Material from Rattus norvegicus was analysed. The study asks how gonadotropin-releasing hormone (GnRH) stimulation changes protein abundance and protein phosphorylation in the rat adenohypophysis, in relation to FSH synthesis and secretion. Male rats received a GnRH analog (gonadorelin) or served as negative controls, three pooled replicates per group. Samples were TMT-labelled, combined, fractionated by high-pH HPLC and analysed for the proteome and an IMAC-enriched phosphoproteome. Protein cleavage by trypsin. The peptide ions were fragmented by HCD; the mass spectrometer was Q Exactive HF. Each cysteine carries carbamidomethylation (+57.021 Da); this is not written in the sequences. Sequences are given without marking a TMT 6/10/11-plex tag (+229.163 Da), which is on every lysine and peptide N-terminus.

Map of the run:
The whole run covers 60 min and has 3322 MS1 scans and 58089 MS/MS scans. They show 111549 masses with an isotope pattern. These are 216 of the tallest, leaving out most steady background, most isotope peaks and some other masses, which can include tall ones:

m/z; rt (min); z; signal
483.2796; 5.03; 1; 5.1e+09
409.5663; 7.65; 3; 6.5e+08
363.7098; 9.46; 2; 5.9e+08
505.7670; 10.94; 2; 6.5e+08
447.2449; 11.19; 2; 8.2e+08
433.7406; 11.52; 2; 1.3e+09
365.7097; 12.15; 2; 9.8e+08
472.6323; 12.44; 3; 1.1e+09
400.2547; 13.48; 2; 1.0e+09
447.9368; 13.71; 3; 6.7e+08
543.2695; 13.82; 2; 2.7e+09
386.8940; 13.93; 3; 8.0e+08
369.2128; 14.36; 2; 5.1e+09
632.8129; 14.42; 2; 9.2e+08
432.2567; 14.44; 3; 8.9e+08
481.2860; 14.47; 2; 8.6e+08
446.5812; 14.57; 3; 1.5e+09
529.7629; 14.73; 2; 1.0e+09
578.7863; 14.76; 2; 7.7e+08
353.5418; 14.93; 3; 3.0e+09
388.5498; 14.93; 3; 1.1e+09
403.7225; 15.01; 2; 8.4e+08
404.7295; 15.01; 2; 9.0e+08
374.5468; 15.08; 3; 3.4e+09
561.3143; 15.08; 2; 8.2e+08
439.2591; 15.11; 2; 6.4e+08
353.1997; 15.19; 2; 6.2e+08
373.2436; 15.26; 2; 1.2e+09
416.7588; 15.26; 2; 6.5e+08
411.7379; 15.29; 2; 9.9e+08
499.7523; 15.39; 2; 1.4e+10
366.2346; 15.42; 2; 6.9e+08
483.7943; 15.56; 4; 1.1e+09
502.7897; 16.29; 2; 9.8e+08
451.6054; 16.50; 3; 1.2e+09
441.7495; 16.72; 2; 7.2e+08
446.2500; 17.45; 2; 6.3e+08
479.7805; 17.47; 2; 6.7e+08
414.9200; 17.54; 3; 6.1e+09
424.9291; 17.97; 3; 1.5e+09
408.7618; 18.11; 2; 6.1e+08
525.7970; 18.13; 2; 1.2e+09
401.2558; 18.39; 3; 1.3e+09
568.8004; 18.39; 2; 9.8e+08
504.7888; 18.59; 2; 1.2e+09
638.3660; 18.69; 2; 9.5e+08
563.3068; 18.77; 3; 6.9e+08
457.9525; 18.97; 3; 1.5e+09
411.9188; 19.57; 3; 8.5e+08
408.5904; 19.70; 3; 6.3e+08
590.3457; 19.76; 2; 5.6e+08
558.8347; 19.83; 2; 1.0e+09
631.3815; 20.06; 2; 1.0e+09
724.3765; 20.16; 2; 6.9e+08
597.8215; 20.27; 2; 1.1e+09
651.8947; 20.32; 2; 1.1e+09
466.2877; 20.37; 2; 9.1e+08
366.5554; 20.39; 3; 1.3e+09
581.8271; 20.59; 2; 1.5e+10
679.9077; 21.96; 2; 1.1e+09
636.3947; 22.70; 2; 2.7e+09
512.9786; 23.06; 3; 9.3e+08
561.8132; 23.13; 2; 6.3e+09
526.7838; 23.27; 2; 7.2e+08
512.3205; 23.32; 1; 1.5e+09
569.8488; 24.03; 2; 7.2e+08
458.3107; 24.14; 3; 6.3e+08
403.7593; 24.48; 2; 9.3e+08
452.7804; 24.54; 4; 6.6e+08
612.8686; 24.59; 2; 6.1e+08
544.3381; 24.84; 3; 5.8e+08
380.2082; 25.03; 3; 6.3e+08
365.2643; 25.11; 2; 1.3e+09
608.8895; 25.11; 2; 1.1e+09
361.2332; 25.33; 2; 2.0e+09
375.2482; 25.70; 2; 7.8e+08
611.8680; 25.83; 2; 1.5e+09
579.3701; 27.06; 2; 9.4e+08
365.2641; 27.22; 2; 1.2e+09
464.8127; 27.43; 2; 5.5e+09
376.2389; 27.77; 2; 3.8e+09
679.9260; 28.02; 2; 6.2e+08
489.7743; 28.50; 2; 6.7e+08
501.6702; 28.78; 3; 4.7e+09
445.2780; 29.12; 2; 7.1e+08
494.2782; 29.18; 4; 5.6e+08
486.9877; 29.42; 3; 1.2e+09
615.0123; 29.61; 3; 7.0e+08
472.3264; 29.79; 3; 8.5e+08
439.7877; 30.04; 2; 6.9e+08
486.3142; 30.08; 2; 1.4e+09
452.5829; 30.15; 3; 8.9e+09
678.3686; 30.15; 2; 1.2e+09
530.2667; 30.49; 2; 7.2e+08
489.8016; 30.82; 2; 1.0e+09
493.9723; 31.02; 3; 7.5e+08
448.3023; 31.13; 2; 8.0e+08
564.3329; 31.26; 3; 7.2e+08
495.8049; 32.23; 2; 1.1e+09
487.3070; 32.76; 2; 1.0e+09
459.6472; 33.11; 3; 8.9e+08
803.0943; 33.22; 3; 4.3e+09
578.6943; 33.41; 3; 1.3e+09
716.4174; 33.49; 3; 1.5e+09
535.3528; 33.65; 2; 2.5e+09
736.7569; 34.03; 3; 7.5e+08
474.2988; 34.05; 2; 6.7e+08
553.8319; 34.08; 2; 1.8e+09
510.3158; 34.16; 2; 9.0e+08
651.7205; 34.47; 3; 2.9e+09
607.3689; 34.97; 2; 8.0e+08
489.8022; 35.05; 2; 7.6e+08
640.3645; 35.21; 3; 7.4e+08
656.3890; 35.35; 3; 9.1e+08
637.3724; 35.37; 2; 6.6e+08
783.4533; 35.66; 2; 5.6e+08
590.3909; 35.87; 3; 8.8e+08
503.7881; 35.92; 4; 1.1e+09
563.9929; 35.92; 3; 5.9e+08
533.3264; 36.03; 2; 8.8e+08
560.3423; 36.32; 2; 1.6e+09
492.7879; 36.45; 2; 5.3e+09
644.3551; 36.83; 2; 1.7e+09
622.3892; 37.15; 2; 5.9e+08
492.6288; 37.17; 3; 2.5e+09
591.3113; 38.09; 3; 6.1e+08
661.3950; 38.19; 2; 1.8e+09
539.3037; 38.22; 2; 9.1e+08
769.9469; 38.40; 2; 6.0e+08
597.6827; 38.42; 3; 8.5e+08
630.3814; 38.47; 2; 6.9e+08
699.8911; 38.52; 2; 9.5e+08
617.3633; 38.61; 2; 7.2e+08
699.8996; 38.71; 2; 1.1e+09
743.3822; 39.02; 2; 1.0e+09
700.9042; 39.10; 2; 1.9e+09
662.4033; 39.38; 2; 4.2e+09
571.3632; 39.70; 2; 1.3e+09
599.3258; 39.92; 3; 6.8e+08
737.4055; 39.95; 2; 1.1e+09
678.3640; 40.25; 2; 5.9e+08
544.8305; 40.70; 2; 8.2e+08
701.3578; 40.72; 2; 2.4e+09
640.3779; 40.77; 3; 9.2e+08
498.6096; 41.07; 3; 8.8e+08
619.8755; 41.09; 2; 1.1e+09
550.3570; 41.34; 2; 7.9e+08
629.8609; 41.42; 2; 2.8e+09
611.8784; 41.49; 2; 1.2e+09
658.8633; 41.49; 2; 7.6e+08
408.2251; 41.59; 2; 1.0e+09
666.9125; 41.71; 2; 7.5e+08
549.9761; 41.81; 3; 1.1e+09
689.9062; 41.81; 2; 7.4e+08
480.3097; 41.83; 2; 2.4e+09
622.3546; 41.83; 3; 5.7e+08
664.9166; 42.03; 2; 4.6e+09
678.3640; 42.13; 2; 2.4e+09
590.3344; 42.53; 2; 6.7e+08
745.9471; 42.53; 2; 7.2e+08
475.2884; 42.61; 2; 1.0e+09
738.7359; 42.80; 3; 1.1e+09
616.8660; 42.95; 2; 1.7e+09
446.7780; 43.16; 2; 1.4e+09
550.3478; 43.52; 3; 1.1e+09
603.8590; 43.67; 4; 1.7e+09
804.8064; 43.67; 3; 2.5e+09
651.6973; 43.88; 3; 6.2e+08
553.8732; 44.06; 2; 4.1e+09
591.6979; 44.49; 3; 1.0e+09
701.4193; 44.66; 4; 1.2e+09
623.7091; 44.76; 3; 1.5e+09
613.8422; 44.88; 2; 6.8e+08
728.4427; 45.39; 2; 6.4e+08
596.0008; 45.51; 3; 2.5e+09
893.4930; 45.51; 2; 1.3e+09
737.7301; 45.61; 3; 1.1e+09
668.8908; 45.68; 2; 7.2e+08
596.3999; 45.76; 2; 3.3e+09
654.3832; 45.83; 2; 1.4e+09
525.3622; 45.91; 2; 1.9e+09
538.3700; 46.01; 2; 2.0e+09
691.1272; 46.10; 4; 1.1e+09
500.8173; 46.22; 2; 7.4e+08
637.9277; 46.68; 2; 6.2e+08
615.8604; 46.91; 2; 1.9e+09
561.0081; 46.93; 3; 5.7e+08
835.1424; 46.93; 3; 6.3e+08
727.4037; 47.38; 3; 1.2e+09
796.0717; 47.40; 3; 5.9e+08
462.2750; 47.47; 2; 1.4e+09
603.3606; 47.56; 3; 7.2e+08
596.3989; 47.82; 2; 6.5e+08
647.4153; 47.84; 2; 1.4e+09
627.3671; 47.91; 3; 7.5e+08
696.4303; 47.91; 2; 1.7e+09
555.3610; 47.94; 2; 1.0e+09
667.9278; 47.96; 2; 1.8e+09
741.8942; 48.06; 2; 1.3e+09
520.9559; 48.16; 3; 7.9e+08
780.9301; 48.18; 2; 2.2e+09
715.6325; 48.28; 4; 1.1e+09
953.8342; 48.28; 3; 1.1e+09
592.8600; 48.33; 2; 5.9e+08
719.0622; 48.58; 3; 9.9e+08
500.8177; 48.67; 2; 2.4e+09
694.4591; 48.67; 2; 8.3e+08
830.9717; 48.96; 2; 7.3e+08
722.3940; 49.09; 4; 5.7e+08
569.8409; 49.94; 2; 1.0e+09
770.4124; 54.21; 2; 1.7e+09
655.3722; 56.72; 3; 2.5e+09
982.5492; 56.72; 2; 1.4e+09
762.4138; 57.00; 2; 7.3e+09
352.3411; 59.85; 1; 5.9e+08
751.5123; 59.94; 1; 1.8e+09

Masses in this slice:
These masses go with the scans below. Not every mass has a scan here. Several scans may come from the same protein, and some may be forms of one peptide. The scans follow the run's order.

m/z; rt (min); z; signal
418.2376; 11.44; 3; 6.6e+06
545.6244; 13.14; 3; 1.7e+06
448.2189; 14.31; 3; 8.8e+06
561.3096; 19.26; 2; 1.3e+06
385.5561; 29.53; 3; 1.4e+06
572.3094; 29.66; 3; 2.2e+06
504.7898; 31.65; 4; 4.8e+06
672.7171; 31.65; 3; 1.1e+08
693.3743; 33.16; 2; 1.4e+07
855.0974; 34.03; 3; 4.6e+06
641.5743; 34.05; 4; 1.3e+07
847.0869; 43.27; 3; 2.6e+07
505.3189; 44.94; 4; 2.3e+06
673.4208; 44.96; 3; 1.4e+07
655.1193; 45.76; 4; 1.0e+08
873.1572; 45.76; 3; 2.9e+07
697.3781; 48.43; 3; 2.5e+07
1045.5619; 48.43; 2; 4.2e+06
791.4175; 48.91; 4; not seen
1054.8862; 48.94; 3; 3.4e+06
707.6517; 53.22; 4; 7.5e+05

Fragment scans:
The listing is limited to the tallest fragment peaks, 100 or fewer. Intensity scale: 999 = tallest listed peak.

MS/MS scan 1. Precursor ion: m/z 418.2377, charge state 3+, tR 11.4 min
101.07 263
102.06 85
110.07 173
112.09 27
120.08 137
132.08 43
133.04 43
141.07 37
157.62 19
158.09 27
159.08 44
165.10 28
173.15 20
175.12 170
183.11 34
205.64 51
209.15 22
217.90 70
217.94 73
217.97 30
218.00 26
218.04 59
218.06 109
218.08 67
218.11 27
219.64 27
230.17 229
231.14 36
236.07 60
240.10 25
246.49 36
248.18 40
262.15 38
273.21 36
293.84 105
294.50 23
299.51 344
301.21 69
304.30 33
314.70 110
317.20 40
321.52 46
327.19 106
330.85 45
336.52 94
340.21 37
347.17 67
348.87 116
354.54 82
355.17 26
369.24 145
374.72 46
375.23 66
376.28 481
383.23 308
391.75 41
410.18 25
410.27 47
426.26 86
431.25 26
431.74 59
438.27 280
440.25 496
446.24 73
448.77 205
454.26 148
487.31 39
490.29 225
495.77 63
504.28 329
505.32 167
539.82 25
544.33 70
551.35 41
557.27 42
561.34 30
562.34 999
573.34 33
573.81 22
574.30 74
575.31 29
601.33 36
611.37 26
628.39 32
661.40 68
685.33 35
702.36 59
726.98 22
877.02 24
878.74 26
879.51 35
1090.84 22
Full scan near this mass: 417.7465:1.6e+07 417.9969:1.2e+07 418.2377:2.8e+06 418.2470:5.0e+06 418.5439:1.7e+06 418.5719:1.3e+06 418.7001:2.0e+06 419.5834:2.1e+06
Possible identities:
1) AHIQQVGDR	99%
Protein: Clathrin heavy chain 1 (Cltc, P11442)
Annotation: 101.07 (immonium Q) | 110.07 (immonium H) | 112.09 (immonium R-NH3) | 158.09 (y(1)-NH3) | 175.12 (y(1)) | 219.64 (b(2)++) | 230.17 (intact tag) | 273.21 (a(1)) | 301.21 (b(1)) | 340.21 (b(4)++) | 347.17 (y(3)) | 410.27 (a(2)) | 438.27 (b(2)) | 446.24 (y(4)) | 551.35 (b(3)) | 557.27 (y(5)-NH3) | 574.30 (y(5)) | 661.40 (b(4)-H2O) | 685.33 (y(6)-NH3) | 702.36 (y(6))

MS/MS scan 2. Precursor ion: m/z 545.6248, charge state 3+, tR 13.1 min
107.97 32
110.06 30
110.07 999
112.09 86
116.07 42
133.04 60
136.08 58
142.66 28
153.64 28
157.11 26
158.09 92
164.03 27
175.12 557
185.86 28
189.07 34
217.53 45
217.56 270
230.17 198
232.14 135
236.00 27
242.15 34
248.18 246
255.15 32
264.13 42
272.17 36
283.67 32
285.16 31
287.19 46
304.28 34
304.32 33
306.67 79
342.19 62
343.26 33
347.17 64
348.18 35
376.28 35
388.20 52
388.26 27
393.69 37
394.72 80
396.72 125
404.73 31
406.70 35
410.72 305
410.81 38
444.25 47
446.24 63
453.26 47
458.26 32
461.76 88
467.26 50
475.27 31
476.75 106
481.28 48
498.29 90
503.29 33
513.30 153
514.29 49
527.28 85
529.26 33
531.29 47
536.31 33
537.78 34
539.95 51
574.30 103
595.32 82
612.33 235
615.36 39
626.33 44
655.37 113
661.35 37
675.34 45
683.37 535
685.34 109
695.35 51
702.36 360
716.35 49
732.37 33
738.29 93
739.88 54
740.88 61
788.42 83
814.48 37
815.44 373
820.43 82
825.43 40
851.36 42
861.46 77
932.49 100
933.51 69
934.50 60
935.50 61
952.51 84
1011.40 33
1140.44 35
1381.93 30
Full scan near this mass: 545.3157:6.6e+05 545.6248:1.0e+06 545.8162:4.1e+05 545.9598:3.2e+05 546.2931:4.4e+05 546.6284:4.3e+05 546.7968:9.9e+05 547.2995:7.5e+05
Compared with scan 1, this peptide measures about 382.16 Da heavier. The peaks in common include scan 1's y(1), y(3), y(4), y(5) and y(6). Shifted by that mass, divided by the ion's charge: scan 1's b(1) to 683.37 (b(5) here), b(2) to 820.43 (b(6) here), b(2)++ to 410.72 (b(6)++ here), b(3) to 933.51 (b(7) here), b(4)++ to 531.29 (b(8)++ here).
Possible identities:
1) GPNNAHIQQVGDR	99%
Protein: Clathrin heavy chain 1 (Cltc, P11442)
Annotation: 110.07 (immonium H) | 112.09 (immonium R-NH3) | 157.11 (y(1)-H2O) | 158.09 (y(1)-NH3) | 175.12 (y(1)) | 230.17 (intact tag) | 242.15 (IQ internal) | 285.16 (QVG internal) | 287.19 (b(1)) | 347.17 (y(3)) | 410.72 (b(6)++) | 446.24 (y(4)) | 458.26 (b(7)-H2O++) | 467.26 (b(7)++) | 476.75 (y(8)++) | 498.29 (b(3)) | 531.29 (b(8)++) | 539.95 (precursor-NH3+++) | 574.30 (y(5)) | 595.32 (b(9)++) | 612.33 (b(4)) | 655.37 (a(5)) | 683.37 (b(5)) | 685.34 (y(6)-NH3) | 702.36 (y(6)) | 815.44 (y(7)) | 820.43 (b(6)) | 933.51 (b(7)) | 934.50 (y(8)-H2O) | 935.50 (y(8)-H2O isotope) | 952.51 (y(8))

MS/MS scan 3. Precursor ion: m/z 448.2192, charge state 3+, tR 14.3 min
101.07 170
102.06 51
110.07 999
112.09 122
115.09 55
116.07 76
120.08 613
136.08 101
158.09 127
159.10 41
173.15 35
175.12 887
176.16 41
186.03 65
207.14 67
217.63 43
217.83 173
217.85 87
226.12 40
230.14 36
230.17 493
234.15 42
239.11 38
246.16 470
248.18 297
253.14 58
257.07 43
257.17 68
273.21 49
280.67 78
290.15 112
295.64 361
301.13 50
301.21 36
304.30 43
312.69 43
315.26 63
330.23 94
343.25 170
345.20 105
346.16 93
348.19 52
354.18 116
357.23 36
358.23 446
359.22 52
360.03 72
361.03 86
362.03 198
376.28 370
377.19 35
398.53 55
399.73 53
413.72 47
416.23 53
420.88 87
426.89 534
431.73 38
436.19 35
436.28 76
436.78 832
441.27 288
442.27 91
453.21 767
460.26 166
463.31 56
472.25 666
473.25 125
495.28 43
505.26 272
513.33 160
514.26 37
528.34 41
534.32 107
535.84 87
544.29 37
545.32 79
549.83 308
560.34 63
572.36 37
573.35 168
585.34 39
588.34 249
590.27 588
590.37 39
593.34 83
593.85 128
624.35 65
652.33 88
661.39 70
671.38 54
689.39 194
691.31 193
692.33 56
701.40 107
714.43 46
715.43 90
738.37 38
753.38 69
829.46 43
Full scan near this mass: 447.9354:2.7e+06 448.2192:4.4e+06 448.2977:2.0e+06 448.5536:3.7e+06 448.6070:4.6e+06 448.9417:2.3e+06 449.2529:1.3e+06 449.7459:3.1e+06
Possible identities:
1) QM[Oxidation]FTHYDR	99%
Protein: Clathrin heavy chain 1 (Cltc, P11442)
Annotation: 101.07 (immonium Q) | 110.07 (immonium H) | 112.09 (immonium R-NH3) | 120.08 (immonium F) | 136.08 (immonium Y) | 158.09 (y(1)-NH3) | 175.12 (y(1)) | 230.17 (intact tag) | 290.15 (y(2)) | 295.64 (y(4)++) | 330.23 (a(1)) | 346.16 (y(5)++) | 358.23 (b(1)) | 426.89 (precursor-CH4SO+++) | 436.19 (y(3)-NH3) | 441.27 (b(2)-CH4SO) | 453.21 (y(3)) | 505.26 (b(2)) | 588.34 (b(3)-CH4SO) | 590.27 (y(4)) | 652.33 (b(3)) | 689.39 (b(4)-CH4SO) | 691.31 (y(5)) | 753.38 (b(4))

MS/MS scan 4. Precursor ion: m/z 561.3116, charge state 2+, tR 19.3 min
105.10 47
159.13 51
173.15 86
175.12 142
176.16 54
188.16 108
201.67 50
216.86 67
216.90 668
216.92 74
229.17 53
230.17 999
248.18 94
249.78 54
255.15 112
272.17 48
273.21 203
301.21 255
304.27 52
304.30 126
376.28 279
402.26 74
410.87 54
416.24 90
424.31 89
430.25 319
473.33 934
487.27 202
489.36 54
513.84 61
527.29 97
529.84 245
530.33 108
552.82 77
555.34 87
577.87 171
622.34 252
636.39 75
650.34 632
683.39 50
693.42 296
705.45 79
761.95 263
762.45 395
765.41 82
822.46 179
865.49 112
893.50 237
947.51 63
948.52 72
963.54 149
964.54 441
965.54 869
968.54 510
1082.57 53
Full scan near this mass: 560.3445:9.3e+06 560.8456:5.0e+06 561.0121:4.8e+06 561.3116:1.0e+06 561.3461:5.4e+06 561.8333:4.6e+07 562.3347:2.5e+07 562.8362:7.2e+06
Possible identities: no reliable match

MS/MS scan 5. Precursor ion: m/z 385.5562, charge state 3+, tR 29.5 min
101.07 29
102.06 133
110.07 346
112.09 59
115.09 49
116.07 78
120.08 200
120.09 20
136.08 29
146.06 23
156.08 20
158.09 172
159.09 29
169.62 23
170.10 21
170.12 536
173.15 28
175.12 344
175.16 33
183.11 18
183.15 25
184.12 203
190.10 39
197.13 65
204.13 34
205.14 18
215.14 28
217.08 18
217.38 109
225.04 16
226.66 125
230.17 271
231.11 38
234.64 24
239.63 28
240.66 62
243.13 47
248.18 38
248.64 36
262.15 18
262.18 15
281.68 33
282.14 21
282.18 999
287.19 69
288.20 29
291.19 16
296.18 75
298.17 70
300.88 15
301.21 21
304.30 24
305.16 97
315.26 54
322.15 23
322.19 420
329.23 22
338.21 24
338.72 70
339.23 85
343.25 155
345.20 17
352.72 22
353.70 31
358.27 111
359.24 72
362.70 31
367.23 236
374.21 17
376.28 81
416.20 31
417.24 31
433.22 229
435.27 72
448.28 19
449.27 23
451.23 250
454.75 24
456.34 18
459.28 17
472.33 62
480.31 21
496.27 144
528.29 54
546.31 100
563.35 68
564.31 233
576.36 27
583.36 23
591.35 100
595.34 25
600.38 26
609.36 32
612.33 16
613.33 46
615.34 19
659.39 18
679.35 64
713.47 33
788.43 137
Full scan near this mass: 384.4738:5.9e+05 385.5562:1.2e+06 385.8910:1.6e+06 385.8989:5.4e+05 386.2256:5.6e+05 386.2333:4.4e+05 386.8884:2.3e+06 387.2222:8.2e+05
Possible identities: unknown

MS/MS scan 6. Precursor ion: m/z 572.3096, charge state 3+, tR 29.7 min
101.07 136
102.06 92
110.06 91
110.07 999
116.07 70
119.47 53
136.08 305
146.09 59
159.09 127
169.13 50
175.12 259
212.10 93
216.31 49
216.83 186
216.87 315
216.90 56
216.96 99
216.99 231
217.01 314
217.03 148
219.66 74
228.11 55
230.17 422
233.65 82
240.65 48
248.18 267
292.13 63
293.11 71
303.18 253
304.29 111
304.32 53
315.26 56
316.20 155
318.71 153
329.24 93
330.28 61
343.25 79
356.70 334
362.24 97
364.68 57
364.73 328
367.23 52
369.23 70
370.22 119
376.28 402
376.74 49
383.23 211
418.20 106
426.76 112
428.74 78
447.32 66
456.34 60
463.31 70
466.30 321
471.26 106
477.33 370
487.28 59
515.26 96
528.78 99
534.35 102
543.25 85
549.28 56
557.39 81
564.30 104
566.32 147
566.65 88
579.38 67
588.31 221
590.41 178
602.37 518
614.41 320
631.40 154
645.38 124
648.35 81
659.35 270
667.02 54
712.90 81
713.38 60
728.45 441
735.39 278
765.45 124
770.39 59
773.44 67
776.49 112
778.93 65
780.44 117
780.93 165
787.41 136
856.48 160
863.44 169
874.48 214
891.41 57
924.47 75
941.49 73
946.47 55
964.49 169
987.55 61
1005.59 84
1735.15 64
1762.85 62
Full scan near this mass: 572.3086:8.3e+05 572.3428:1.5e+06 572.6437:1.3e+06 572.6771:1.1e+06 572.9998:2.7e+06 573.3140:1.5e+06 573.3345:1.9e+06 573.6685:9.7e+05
Possible identities:
1) VHLGEYQAAVDGAR	99%
Protein: Clathrin heavy chain 1 (Cltc, P11442)
Annotation: 101.07 (immonium Q) | 102.06 (immonium E) | 110.07 (immonium H) | 136.08 (immonium Y) | 175.12 (y(1)) | 230.17 (intact tag) | 233.65 (b(2)++) | 303.18 (y(3)) | 318.71 (b(4)++) | 329.24 (b(1)) | 383.23 (b(5)++) | 418.20 (y(4)) | 466.30 (b(2)) | 528.78 (b(7)++) | 564.30 (b(8)++) | 579.38 (b(3)) | 588.31 (y(6)) | 659.35 (y(7)) | 735.39 (b(12)++) | 765.45 (b(5)) | 787.41 (y(8))

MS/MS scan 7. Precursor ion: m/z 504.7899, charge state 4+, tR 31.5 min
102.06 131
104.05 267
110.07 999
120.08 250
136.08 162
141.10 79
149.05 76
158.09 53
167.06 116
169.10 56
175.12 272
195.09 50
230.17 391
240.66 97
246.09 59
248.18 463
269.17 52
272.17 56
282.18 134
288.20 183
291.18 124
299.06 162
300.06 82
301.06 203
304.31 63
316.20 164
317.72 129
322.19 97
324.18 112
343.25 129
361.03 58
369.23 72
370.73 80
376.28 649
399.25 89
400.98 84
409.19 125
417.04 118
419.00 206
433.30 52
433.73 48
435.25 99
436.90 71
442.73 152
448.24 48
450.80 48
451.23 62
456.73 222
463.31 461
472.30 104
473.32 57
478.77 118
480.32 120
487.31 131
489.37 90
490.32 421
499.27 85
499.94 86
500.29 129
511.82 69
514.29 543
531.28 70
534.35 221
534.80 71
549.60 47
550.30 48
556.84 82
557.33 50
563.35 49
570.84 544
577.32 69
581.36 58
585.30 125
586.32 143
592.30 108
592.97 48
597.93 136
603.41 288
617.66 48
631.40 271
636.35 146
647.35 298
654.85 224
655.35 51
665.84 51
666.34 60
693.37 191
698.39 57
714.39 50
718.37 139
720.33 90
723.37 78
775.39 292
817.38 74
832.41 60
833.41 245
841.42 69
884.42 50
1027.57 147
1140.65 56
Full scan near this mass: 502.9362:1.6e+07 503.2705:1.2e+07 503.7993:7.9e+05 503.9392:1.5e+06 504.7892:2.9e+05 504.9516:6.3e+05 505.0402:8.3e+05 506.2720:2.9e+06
Possible identities:
1) RPISADSAIMNPASK	99%
Protein: Clathrin heavy chain 1 (Cltc, P11442)
Annotation: 104.05 (immonium M) | 230.17 (intact tag) | 316.20 (y(4)++) | 369.23 (b(5)-NH3++) | 376.28 (y(1)) | 435.25 (b(6)++) | 463.31 (y(2)) | 478.77 (b(7)++) | 500.29 (precursor-H2O++++) | 514.29 (b(8)++) | 534.35 (y(3)) | 570.84 (b(9)++) | 631.40 (y(4)) | 636.35 (b(10)++) | 693.37 (b(11)++) | 1027.57 (b(8)) | 1140.65 (b(9))
Probable second peptide in the scan: LHTVGEPVEFR/3 at m/z 504.95, with 175.12 (y(1)) | 322.19 (y(2)) | 451.23 (y(3)) | 550.30 (y(4)) | 581.36 (b(3)) | 647.35 (y(5)) | 833.41 (y(7))

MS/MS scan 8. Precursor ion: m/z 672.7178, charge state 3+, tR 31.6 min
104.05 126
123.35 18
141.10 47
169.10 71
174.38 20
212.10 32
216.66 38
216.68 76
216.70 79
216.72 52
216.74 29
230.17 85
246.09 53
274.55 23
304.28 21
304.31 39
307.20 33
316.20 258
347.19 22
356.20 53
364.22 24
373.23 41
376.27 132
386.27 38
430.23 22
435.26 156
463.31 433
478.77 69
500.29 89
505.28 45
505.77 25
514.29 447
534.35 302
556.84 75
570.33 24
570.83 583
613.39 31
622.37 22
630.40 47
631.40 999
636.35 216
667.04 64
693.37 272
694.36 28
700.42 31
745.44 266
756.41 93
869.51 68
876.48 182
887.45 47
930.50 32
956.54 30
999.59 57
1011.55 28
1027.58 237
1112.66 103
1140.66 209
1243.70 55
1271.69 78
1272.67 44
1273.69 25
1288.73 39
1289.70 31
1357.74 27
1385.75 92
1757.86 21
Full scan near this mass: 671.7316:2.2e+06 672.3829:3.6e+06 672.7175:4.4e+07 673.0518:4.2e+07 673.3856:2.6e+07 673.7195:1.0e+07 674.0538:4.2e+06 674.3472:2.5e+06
The same neutral mass as scan 7, in a different charge state and at about the same time. Shared peaks include that scan's b(9)++, b(10)++, b(11)++, y(1), y(2), y(3), y(4) and y(4)++.
Possible identities:
1) RPISADSAIMNPASK	99%
Protein: Clathrin heavy chain 1 (Cltc, P11442)
Annotation: 104.05 (immonium M) | 141.10 (PA-CO internal) | 169.10 (PA internal) | 212.10 (NP internal) | 230.17 (intact tag) | 246.09 (MN internal) | 307.20 (y(4)-H2O++) | 316.20 (y(4)++) | 364.22 (y(5)-H2O++) | 373.23 (y(5)++) | 376.27 (y(1)) | 386.27 (b(1)) | 430.23 (y(6)-NH3++) | 435.26 (b(6)++) | 463.31 (y(2)) | 478.77 (b(7)++) | 505.28 (b(8)-H2O++) | 505.77 (b(8)-NH3++) | 514.29 (b(8)++) | 534.35 (y(3)) | 570.83 (b(9)++) | 613.39 (y(4)-H2O) | 631.40 (y(4)) | 636.35 (b(10)++) | 667.04 (precursor-NH3+++) | 693.37 (b(11)++) | 745.44 (y(5)) | 869.51 (b(6)) | 876.48 (y(6)) | 956.54 (b(7)) | 999.59 (a(8)) | 1027.58 (b(8)) | 1140.66 (b(9)) | 1243.70 (a(10)) | 1271.69 (b(10)) | 1385.75 (b(11))

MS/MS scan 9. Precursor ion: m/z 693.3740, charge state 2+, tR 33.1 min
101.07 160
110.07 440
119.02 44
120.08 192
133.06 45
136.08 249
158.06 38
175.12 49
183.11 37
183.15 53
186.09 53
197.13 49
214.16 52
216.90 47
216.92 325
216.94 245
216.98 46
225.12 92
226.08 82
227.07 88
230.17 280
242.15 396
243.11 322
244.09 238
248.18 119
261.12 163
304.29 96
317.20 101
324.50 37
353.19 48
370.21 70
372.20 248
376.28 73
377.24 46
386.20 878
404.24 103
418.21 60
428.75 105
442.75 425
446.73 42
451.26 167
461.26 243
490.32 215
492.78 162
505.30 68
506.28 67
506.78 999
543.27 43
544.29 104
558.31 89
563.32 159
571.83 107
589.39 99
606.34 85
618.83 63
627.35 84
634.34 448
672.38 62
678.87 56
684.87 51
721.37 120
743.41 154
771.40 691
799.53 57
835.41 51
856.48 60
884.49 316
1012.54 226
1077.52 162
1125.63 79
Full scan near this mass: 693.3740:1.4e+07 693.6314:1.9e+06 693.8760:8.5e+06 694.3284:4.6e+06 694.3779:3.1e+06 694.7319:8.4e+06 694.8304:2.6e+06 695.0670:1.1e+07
Possible identities:
1) FQEHLQLQN	99%
Protein: Clathrin heavy chain 1 (Cltc, P11442)
Annotation: 101.07 (immonium Q) | 110.07 (immonium H) | 120.08 (immonium F) | 133.06 (y(1)) | 214.16 (LQ-CO internal) | 230.17 (intact tag) | 242.15 (LQ internal) | 243.11 (y(2)-H2O) | 244.09 (y(2)-NH3) | 261.12 (y(2)) | 370.21 (QLQ internal) | 377.24 (b(1)) | 386.20 (b(4)++) | 442.75 (b(5)++) | 505.30 (b(2)) | 506.78 (b(6)++) | 563.32 (b(7)++) | 606.34 (a(3)) | 618.83 (b(8)-NH3++) | 627.35 (b(8)++) | 634.34 (b(3)) | 684.87 (precursor-NH3++) | 743.41 (a(4)) | 771.40 (b(4)) | 884.49 (b(5)) | 1012.54 (b(6)) | 1125.63 (b(7))

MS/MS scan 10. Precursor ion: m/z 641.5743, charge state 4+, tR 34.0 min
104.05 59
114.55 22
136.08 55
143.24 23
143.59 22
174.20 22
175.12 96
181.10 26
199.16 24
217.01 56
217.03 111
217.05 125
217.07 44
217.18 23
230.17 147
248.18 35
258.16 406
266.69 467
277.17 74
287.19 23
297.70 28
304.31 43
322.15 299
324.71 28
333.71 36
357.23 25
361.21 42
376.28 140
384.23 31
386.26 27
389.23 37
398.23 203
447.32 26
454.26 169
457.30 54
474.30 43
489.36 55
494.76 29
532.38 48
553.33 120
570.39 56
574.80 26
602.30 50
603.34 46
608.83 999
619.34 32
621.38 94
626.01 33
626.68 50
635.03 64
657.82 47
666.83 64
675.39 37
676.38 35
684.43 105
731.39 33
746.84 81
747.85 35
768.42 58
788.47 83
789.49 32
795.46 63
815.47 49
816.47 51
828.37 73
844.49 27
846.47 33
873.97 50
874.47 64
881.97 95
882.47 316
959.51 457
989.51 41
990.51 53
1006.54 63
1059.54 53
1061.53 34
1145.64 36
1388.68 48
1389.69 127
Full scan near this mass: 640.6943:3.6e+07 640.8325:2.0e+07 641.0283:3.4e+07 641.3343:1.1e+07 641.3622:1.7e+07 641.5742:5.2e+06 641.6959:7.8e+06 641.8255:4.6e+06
Possible identities:
1) SHVLELYCESQCDSHLK	99%
Protein: Neural cell adhesion molecule L1-like protein (Chl1, M0RC17)
Annotation: 136.08 (immonium Y) | 230.17 (intact tag) | 277.17 (b(3)++) | 324.71 (b(4)-H2O++) | 333.71 (b(4)++) | 357.23 (y(4)++) | 376.28 (y(1)) | 389.23 (b(5)-H2O++) | 398.23 (b(5)++) | 454.26 (b(2)) | 489.36 (y(2)) | 494.76 (y(6)++) | 553.33 (b(3)) | 602.30 (y(8)++) | 657.82 (y(9)-H2O++) | 666.83 (y(9)++) | 746.84 (y(10)++) | 795.46 (b(5)) | 828.37 (y(11)++)

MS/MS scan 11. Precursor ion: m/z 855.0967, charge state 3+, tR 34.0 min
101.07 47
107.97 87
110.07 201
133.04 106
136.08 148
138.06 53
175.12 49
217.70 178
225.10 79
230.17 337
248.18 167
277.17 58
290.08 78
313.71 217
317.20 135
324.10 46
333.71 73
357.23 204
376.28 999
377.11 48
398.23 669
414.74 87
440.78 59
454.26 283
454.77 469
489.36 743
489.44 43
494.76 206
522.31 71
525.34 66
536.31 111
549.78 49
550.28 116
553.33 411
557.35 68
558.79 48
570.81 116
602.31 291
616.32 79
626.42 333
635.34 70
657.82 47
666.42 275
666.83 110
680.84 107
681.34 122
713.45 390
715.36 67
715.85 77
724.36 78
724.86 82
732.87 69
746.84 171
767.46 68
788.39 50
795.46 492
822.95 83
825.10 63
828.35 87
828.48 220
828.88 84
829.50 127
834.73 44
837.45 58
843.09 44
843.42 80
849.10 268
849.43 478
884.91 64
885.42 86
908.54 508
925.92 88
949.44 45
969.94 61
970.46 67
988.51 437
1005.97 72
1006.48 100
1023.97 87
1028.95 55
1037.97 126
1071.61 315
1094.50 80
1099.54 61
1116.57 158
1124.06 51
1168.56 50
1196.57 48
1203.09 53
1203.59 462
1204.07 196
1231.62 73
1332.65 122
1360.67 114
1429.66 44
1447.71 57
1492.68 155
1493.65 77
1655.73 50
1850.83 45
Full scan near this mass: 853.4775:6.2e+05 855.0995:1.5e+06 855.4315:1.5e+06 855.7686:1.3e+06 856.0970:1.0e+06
The same neutral mass as scan 10, at another charge and at about the same time. Shared peaks include scan 10's b(5)++, y(1), y(2), y(4)++, y(6)++, y(8)++, y(9)++ and y(10)++.
Possible identities:
1) SHVLELYCESQCDSHLK	99%
Protein: Neural cell adhesion molecule L1-like protein (Chl1, M0RC17)
Annotation: 101.07 (immonium Q) | 110.07 (immonium H) | 133.04 (immonium C(cam)) | 136.08 (immonium Y) | 225.10 (SH internal) | 230.17 (intact tag) | 277.17 (b(3)++) | 290.08 (CE internal) | 313.71 (y(3)++) | 317.20 (b(1)) | 324.10 (YC internal) | 333.71 (b(4)++) | 357.23 (y(4)++) | 376.28 (y(1)) | 377.11 (CES internal) | 398.23 (b(5)++) | 414.74 (y(5)++) | 454.26 (b(2)) | 454.77 (b(6)++) | 489.36 (y(2)) | 494.76 (y(6)++) | 525.34 (a(3)) | 536.31 (b(7)++) | 549.78 (y(7)-H2O++) | 550.28 (y(7)-NH3++) | 553.33 (b(3)) | 558.79 (y(7)++) | 602.31 (y(8)++) | 616.32 (b(8)++) | 626.42 (y(3)) | 657.82 (y(9)-H2O++) | 666.42 (b(4)) | 666.83 (y(9)++) | 680.84 (b(9)++) | 681.34 (b(9)++ isotope) | 713.45 (y(4)) | 715.36 (b(10)-H2O++) | 715.85 (b(10)-H2O++ isotope) | 724.36 (b(10)++) | 724.86 (b(10)++ isotope) | 746.84 (y(10)++) | 788.39 (b(11)++) | 795.46 (b(5)) | 828.48 (y(5)) | 849.10 (precursor-H2O+++) | 849.43 (precursor-NH3+++) | 884.91 (y(12)++) | 885.42 (y(12)++ isotope) | 908.54 (b(6)) | 925.92 (b(13)++) | 949.44 (y(13)++) | 988.51 (y(6)) | 1005.97 (y(14)++) | 1028.95 (b(15)-H2O++) | 1037.97 (b(15)++) | 1071.61 (b(7)) | 1094.50 (b(16)++) | 1099.54 (y(7)-NH3) | 1116.57 (y(7)) | 1124.06 (y(16)++) | 1203.59 (y(8)) | 1332.65 (y(9)) | 1360.67 (b(9)) | 1447.71 (b(10)) | 1492.68 (y(10)) | 1655.73 (y(11)) | 1850.83 (b(13))

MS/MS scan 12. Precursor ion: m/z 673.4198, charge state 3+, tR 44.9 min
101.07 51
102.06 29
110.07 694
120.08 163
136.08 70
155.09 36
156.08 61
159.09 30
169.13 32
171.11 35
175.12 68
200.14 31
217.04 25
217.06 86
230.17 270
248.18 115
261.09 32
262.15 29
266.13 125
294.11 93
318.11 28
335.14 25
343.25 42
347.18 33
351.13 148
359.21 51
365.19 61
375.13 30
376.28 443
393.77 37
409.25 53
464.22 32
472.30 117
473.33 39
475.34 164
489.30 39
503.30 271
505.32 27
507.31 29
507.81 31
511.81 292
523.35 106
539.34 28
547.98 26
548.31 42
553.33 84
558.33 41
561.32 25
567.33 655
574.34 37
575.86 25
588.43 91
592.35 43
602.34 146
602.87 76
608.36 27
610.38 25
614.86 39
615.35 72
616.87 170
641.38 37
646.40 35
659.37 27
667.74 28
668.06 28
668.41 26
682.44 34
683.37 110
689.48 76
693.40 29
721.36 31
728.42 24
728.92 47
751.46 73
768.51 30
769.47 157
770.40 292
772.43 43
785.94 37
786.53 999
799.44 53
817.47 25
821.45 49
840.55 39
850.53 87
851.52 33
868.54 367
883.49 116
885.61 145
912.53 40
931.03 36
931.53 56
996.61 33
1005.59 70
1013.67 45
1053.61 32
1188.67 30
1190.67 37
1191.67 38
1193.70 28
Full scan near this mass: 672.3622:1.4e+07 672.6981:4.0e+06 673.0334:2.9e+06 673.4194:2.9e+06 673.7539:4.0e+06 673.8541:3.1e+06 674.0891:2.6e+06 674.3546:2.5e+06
Possible identities:
1) EIPLSVHQVPTIVK	99%
Protein: Neural cell adhesion molecule L1-like protein (Chl1, M0RC17)
Annotation: 101.07 (immonium Q) | 102.06 (immonium E) | 110.07 (immonium H) | 230.17 (intact tag) | 266.13 (HQ internal) | 359.21 (b(1)) | 365.19 (VHQ internal) | 376.28 (y(1)) | 393.77 (y(5)++) | 472.30 (b(2)) | 475.34 (y(2)) | 503.30 (b(7)++) | 558.33 (b(8)-H2O++) | 567.33 (b(8)++) | 575.86 (y(8)++) | 588.43 (y(3)) | 608.36 (b(9)-NH3++) | 616.87 (b(9)++) | 667.74 (precursor-NH3+++) | 682.44 (b(4)) | 689.48 (y(4)) | 751.46 (b(5)-H2O) | 768.51 (y(5)-H2O) | 769.47 (b(5)) | 786.53 (y(5)) | 850.53 (b(6)-H2O) | 868.54 (b(6)) | 885.61 (y(6)) | 1005.59 (b(7)) | 1013.67 (y(7))

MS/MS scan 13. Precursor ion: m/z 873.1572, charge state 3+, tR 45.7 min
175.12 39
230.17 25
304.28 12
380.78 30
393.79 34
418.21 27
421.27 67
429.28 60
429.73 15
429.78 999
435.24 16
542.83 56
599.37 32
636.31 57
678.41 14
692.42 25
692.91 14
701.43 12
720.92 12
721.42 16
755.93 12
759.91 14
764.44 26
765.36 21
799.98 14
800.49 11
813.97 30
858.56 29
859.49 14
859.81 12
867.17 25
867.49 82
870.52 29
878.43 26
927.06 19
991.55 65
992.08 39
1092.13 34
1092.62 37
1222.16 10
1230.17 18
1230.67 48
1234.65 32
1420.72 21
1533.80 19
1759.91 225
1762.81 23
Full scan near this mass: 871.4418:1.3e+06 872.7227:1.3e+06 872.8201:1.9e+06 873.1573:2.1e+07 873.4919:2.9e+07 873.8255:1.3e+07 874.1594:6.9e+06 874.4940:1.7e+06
Possible identities:
1) RKDPELWGSVLLESNPYR	99%
Protein: Clathrin heavy chain 1 (Cltc, P11442)
Annotation: 175.12 (y(1)) | 230.17 (intact tag) | 418.21 (y(3)-NH3) | 421.27 (b(3)-NH3++) | 429.78 (b(3)++) | 435.24 (y(3)) | 542.83 (b(5)++) | 599.37 (b(6)++) | 636.31 (y(5)) | 692.42 (b(7)++) | 720.92 (b(8)++) | 721.42 (b(8)++ isotope) | 755.93 (b(9)-NH3++) | 764.44 (b(9)++) | 765.36 (y(6)) | 813.97 (b(10)++) | 858.56 (b(3)) | 867.49 (precursor-NH3+++) | 870.52 (b(11)++) | 878.43 (y(7)) | 927.06 (b(12)++) | 1092.13 (b(15)++) | 1222.16 (b(17)++) | 1234.65 (y(11)) | 1420.72 (y(12)) | 1533.80 (y(13)) | 1759.91 (y(15))

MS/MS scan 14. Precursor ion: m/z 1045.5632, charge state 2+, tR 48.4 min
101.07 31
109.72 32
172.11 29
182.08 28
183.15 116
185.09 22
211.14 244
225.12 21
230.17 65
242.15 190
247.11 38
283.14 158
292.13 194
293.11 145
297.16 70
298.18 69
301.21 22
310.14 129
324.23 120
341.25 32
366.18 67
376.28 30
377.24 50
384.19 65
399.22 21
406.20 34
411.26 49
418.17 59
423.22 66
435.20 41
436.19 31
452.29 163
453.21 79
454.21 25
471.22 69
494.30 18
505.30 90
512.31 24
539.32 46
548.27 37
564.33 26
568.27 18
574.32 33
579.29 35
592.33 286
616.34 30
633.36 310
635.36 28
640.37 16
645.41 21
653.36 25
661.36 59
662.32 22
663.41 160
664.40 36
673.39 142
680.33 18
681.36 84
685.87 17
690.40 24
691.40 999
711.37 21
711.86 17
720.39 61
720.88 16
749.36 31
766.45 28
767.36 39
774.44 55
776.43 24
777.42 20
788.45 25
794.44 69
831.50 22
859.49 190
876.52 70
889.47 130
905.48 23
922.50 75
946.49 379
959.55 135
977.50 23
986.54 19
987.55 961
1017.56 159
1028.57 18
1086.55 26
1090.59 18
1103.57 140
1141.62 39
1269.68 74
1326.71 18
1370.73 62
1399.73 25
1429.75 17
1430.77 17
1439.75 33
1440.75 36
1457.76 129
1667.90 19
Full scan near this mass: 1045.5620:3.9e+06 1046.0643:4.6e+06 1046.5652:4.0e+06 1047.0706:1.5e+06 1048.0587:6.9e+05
Possible identities:
1) FQSVPAQPGQTSPLLQY	99%
Protein: Clathrin heavy chain 1 (Cltc, P11442)
Annotation: 101.07 (immonium Q) | 182.08 (y(1)) | 183.15 (PL-CO internal) | 185.09 (SP internal) | 211.14 (PL internal) | 230.17 (intact tag) | 242.15 (LQ internal) | 283.14 (QPG internal) | 292.13 (y(2)-H2O) | 293.11 (y(2)-NH3) | 297.16 (PAQ internal) | 298.18 (SPL internal) | 310.14 (y(2)) | 324.23 (PLL internal) | 377.24 (b(1)) | 384.19 (PGQT internal) | 399.22 (TSPL internal) | 406.20 (y(3)-NH3) | 411.26 (SPLL internal) | 423.22 (y(3)) | 452.29 (PLLQ internal) | 471.22 (PGQTS internal) | 505.30 (b(2)) | 564.33 (a(3)) | 574.32 (b(3)-H2O) | 579.29 (PAQPGQ internal) | 592.33 (b(3)) | 616.34 (y(5)-NH3) | 633.36 (y(5)) | 673.39 (b(4)-H2O) | 691.40 (b(4)) | 720.39 (y(6)) | 788.45 (b(5)) | 831.50 (a(6)) | 859.49 (b(6)) | 959.55 (a(7)) | 987.55 (b(7)) | 1086.55 (y(10)-NH3) | 1103.57 (y(10)) | 1141.62 (b(9)) | 1269.68 (b(10)) | 1370.73 (b(11)) | 1399.73 (y(13)) | 1439.75 (b(12)-H2O) | 1440.75 (b(12)-H2O isotope) | 1457.76 (b(12)) | 1667.90 (b(14))

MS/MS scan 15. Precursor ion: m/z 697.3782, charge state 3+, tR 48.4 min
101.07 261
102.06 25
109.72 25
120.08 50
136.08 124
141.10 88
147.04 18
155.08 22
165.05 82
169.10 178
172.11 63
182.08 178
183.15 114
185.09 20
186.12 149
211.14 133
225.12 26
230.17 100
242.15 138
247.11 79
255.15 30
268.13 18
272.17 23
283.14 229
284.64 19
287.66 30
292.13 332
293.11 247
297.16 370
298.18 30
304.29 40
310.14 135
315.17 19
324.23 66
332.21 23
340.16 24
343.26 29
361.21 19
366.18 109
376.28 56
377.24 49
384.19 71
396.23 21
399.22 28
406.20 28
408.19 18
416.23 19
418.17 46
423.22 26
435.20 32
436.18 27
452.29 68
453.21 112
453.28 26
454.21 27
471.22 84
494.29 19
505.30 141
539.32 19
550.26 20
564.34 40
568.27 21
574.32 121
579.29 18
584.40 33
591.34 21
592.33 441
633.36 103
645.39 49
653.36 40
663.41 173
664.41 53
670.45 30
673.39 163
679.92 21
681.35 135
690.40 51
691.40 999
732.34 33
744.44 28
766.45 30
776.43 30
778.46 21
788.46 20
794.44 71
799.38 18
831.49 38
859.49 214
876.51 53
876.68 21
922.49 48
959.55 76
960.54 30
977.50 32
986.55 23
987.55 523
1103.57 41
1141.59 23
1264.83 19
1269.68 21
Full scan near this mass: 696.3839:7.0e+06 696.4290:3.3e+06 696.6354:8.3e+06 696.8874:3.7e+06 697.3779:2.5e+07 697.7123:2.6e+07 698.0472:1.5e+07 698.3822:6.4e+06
Same neutral mass as scan 14, in a different charge state and at about the same time. Shared peaks include scan 14's b(6), b(7), b(10), y(1), y(2), y(3), y(5) and y(10).
Possible identities:
1) FQSVPAQPGQTSPLLQY	99%
Protein: Clathrin heavy chain 1 (Cltc, P11442)
Annotation: 101.07 (immonium Q) | 120.08 (immonium F) | 136.08 (immonium Y) | 141.10 (PA-CO internal) | 155.08 (PG internal) | 169.10 (PA internal) | 182.08 (y(1)) | 183.15 (PL-CO internal) | 185.09 (SP internal) | 211.14 (PL internal) | 230.17 (intact tag) | 242.15 (LQ internal) | 283.14 (QPG internal) | 292.13 (y(2)-H2O) | 293.11 (y(2)-NH3) | 297.16 (PAQ internal) | 298.18 (SPL internal) | 310.14 (y(2)) | 315.17 (QSV internal) | 324.23 (PLL internal) | 377.24 (b(1)) | 384.19 (PGQT internal) | 396.23 (VPAQ internal) | 399.22 (TSPL internal) | 406.20 (y(3)-NH3) | 423.22 (y(3)) | 452.29 (PLLQ internal) | 471.22 (PGQTS internal) | 505.30 (b(2)) | 564.34 (a(3)) | 568.27 (PGQTSP internal) | 574.32 (b(3)-H2O) | 579.29 (PAQPGQ internal) | 592.33 (b(3)) | 633.36 (y(5)) | 673.39 (b(4)-H2O) | 691.40 (b(4)) | 859.49 (b(6)) | 959.55 (a(7)) | 987.55 (b(7)) | 1103.57 (y(10)) | 1269.68 (b(10))

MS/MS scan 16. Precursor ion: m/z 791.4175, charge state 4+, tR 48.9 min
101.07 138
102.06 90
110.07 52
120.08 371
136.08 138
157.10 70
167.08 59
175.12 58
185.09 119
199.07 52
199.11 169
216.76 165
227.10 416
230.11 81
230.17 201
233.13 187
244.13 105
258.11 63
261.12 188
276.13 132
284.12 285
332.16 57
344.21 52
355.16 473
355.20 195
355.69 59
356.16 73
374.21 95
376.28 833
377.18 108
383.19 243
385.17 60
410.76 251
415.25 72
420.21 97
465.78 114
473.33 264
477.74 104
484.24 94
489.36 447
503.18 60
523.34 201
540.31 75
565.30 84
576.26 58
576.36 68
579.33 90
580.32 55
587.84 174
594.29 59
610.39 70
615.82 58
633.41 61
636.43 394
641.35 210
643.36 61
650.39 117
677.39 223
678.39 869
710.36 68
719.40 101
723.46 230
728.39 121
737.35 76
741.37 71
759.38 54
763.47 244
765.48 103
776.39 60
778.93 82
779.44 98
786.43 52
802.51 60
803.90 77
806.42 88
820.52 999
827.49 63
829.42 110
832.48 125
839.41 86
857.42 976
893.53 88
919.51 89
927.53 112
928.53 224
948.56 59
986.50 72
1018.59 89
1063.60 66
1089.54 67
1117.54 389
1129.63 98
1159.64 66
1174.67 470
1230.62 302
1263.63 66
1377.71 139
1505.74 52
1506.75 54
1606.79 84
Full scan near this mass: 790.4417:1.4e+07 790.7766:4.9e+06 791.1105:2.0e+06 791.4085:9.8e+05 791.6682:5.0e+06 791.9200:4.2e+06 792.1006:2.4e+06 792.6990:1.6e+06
Possible identities:
1) GAGPESEPYIFQTPEGVPEQPSFLK	99%
Protein: Neural cell adhesion molecule L1-like protein (Chl1, M0RC17)
Annotation: 101.07 (immonium Q) | 102.06 (immonium E) | 120.08 (immonium F) | 136.08 (immonium Y) | 157.10 (GV internal) | 167.08 (PS-H2O internal) | 185.09 (PS internal) | 199.11 (TP internal) | 227.10 (PE internal) | 230.11 (QT internal) | 230.17 (intact tag) | 233.13 (PY-CO internal) | 258.11 (EQ internal) | 261.12 (PY internal) | 276.13 (FQ internal) | 284.12 (GPE internal) | 332.16 (PSF internal) | 355.16 (PEQ internal) | 374.21 (PYI internal) | 376.28 (y(1)) | 377.18 (FQT internal) | 383.19 (PEGV internal) | 385.17 (TPEG internal) | 410.76 (y(5)++) | 415.25 (b(3)) | 465.78 (y(6)-H2O++) | 489.36 (y(2)) | 579.33 (y(8)-NH3++) | 587.84 (y(8)++) | 636.43 (y(3)) | 641.35 (b(5)) | 723.46 (y(4)) | 728.39 (b(6)) | 778.93 (y(12)++) | 779.44 (y(12)++ isotope) | 802.51 (y(5)-H2O) | 820.52 (y(5)) | 839.41 (b(7)-H2O) | 857.42 (b(7)) | 1089.54 (a(9)) | 1117.54 (b(9)) | 1174.67 (y(8)) | 1230.62 (b(10)) | 1505.74 (b(12)) | 1506.75 (b(12) isotope) | 1606.79 (b(13))

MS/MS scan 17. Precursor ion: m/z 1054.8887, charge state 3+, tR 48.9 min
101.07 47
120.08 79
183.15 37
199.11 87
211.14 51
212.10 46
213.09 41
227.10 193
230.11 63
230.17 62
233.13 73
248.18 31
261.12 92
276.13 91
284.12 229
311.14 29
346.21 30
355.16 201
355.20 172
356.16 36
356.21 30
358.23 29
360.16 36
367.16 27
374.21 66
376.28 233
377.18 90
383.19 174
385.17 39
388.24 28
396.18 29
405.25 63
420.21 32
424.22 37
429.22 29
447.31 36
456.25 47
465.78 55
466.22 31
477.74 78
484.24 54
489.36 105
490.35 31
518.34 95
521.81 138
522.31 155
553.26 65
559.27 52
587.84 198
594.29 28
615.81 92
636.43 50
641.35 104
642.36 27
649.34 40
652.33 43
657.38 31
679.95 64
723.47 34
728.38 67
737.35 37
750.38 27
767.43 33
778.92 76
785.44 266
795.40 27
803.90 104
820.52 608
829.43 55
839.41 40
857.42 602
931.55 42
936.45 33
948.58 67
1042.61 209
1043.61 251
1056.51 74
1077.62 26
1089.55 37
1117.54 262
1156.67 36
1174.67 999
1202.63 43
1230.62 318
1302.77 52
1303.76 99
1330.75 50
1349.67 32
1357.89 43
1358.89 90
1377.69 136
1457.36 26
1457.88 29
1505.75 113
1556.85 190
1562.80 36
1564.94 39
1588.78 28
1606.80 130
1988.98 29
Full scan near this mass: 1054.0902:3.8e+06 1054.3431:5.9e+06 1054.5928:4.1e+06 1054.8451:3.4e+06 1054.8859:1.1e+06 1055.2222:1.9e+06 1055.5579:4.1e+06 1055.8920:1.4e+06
Same neutral mass as scan 16, at another charge and at about the same time. Recurring here: that scan's y(1), y(2), y(3), y(4), y(5), y(8), y(8)++ and y(12)++.
Possible identities:
1) GAGPESEPYIFQTPEGVPEQPSFLK	99%
Protein: Neural cell adhesion molecule L1-like protein (Chl1, M0RC17)
Annotation: 101.07 (immonium Q) | 120.08 (immonium F) | 199.11 (TP internal) | 212.10 (QT-H2O internal) | 227.10 (PE internal) | 230.11 (QT internal) | 230.17 (intact tag) | 233.13 (PY-CO internal) | 261.12 (PY internal) | 276.13 (FQ internal) | 284.12 (GPE internal) | 355.16 (PEQ internal) | 358.23 (b(2)) | 374.21 (PYI internal) | 376.28 (y(1)) | 377.18 (FQT internal) | 383.19 (PEGV internal) | 385.17 (TPEG internal) | 424.22 (YIF internal) | 465.78 (y(6)-H2O++) | 489.36 (y(2)) | 587.84 (y(8)++) | 636.43 (y(3)) | 641.35 (b(5)) | 649.34 (PYIFQ internal) | 723.47 (y(4)) | 728.38 (b(6)) | 750.38 (PYIFQT internal) | 778.92 (y(12)++) | 820.52 (y(5)) | 829.43 (a(7)) | 839.41 (b(7)-H2O) | 857.42 (b(7)) | 931.55 (y(6)-NH3) | 948.58 (y(6)) | 1077.62 (y(7)) | 1089.55 (a(9)) | 1117.54 (b(9)) | 1174.67 (y(8)) | 1202.63 (a(10)) | 1230.62 (b(10)) | 1330.75 (y(10)) | 1377.69 (b(11)) | 1505.75 (b(12)) | 1556.85 (y(12)) | 1588.78 (b(13)-H2O) | 1606.80 (b(13)) | 1988.98 (b(17))

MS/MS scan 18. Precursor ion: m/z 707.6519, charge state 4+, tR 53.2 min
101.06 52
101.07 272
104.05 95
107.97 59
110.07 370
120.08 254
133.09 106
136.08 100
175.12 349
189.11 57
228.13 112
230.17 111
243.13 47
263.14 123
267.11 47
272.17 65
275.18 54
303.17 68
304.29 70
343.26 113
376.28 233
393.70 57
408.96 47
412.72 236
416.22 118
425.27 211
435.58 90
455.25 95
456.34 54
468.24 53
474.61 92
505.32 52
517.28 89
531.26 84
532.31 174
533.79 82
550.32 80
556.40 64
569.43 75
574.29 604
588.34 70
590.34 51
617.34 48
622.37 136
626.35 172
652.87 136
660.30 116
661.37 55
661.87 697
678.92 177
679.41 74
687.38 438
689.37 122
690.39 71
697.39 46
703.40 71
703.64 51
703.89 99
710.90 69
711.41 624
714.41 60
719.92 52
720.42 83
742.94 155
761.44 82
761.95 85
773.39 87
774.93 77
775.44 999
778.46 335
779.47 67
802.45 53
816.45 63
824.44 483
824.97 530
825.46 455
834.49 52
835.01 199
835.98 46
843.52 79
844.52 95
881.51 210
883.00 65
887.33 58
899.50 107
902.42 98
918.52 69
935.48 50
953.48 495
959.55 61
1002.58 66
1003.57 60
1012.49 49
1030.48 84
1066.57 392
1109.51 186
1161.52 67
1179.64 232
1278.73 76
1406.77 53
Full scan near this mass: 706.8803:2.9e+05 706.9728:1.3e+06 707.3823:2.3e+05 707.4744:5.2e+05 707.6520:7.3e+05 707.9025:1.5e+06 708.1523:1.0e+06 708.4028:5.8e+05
Possible identities:
1) KFDVN[Deamidated]TSAVQVLIEHIGNLDR	98%
Protein: Clathrin heavy chain 1 (Cltc, P11442)
Annotation: 101.07 (immonium Q) | 110.07 (immonium H) | 120.08 (immonium F) | 175.12 (y(1)) | 228.13 (VQ internal) | 230.17 (intact tag) | 243.13 (IE internal) | 267.11 (EH internal) | 412.72 (y(7)++) | 425.27 (b(3)++) | 468.24 (y(8)-H2O++) | 517.28 (y(4)) | 532.31 (b(5)++) | 533.79 (y(9)++) | 574.29 (y(5)) | 617.34 (b(7)-H2O++) | 626.35 (b(7)++) | 652.87 (b(8)-H2O++) | 661.87 (b(8)++) | 687.38 (y(6)) | 703.40 (precursor-NH3++++) | 703.89 (y(12)++) | 711.41 (b(9)++) | 714.41 (b(15)+++) | 775.44 (b(10)++) | 824.44 (y(7)) | 824.97 (b(11)++) | 881.51 (b(12)++) | 935.48 (y(8)-H2O) | 953.48 (y(8)) | 1002.58 (b(14)++) | 1066.57 (y(9)) | 1179.64 (y(10)) | 1278.73 (y(11)) | 1406.77 (y(12))

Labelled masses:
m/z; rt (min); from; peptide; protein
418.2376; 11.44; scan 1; AHIQQVGDR; Cltc
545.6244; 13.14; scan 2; GPNNAHIQQVGDR; Cltc
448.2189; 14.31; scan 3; QM[Oxidation]FTHYDR; Cltc
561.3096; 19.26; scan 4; unlabelled; -
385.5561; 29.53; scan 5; unlabelled; -
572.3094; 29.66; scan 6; VHLGEYQAAVDGAR; Cltc
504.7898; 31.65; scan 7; RPISADSAIMNPASK; Cltc
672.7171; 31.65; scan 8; RPISADSAIMNPASK; Cltc
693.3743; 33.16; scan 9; FQEHLQLQN; Cltc
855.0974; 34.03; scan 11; SHVLELYCESQCDSHLK; Chl1
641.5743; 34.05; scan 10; SHVLELYCESQCDSHLK; Chl1
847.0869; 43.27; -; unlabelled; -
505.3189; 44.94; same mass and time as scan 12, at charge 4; EIPLSVHQVPTIVK; Chl1
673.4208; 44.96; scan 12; EIPLSVHQVPTIVK; Chl1
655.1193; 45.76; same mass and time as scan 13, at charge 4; RKDPELWGSVLLESNPYR; Cltc
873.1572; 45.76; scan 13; RKDPELWGSVLLESNPYR; Cltc
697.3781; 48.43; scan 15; FQSVPAQPGQTSPLLQY; Cltc
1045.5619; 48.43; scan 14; FQSVPAQPGQTSPLLQY; Cltc
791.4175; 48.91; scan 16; GAGPESEPYIFQTPEGVPEQPSFLK; Chl1
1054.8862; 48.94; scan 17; GAGPESEPYIFQTPEGVPEQPSFLK; Chl1
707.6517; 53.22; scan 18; KFDVN[Deamidated]TSAVQVLIEHIGNLDR; Cltc

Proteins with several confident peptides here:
- Scans 1, 2, 3, 6, 7, 8, 9, 13, 14, 15 and 18: 9 peptides of Clathrin heavy chain 1 (Cltc, P11442). These scans cover residues 9-17, 64-78, 401-417, 603-610, 950-967, 1074-1094, 1192-1204 and 1232-1245 of its 1675 residues.
- Scans 10, 11, 12, 16 and 17: 3 peptides of Neural cell adhesion molecule L1-like protein (Chl1, M0RC17). These scans cover residues 25-38, 544-560 and 914-938 of its 1224 residues.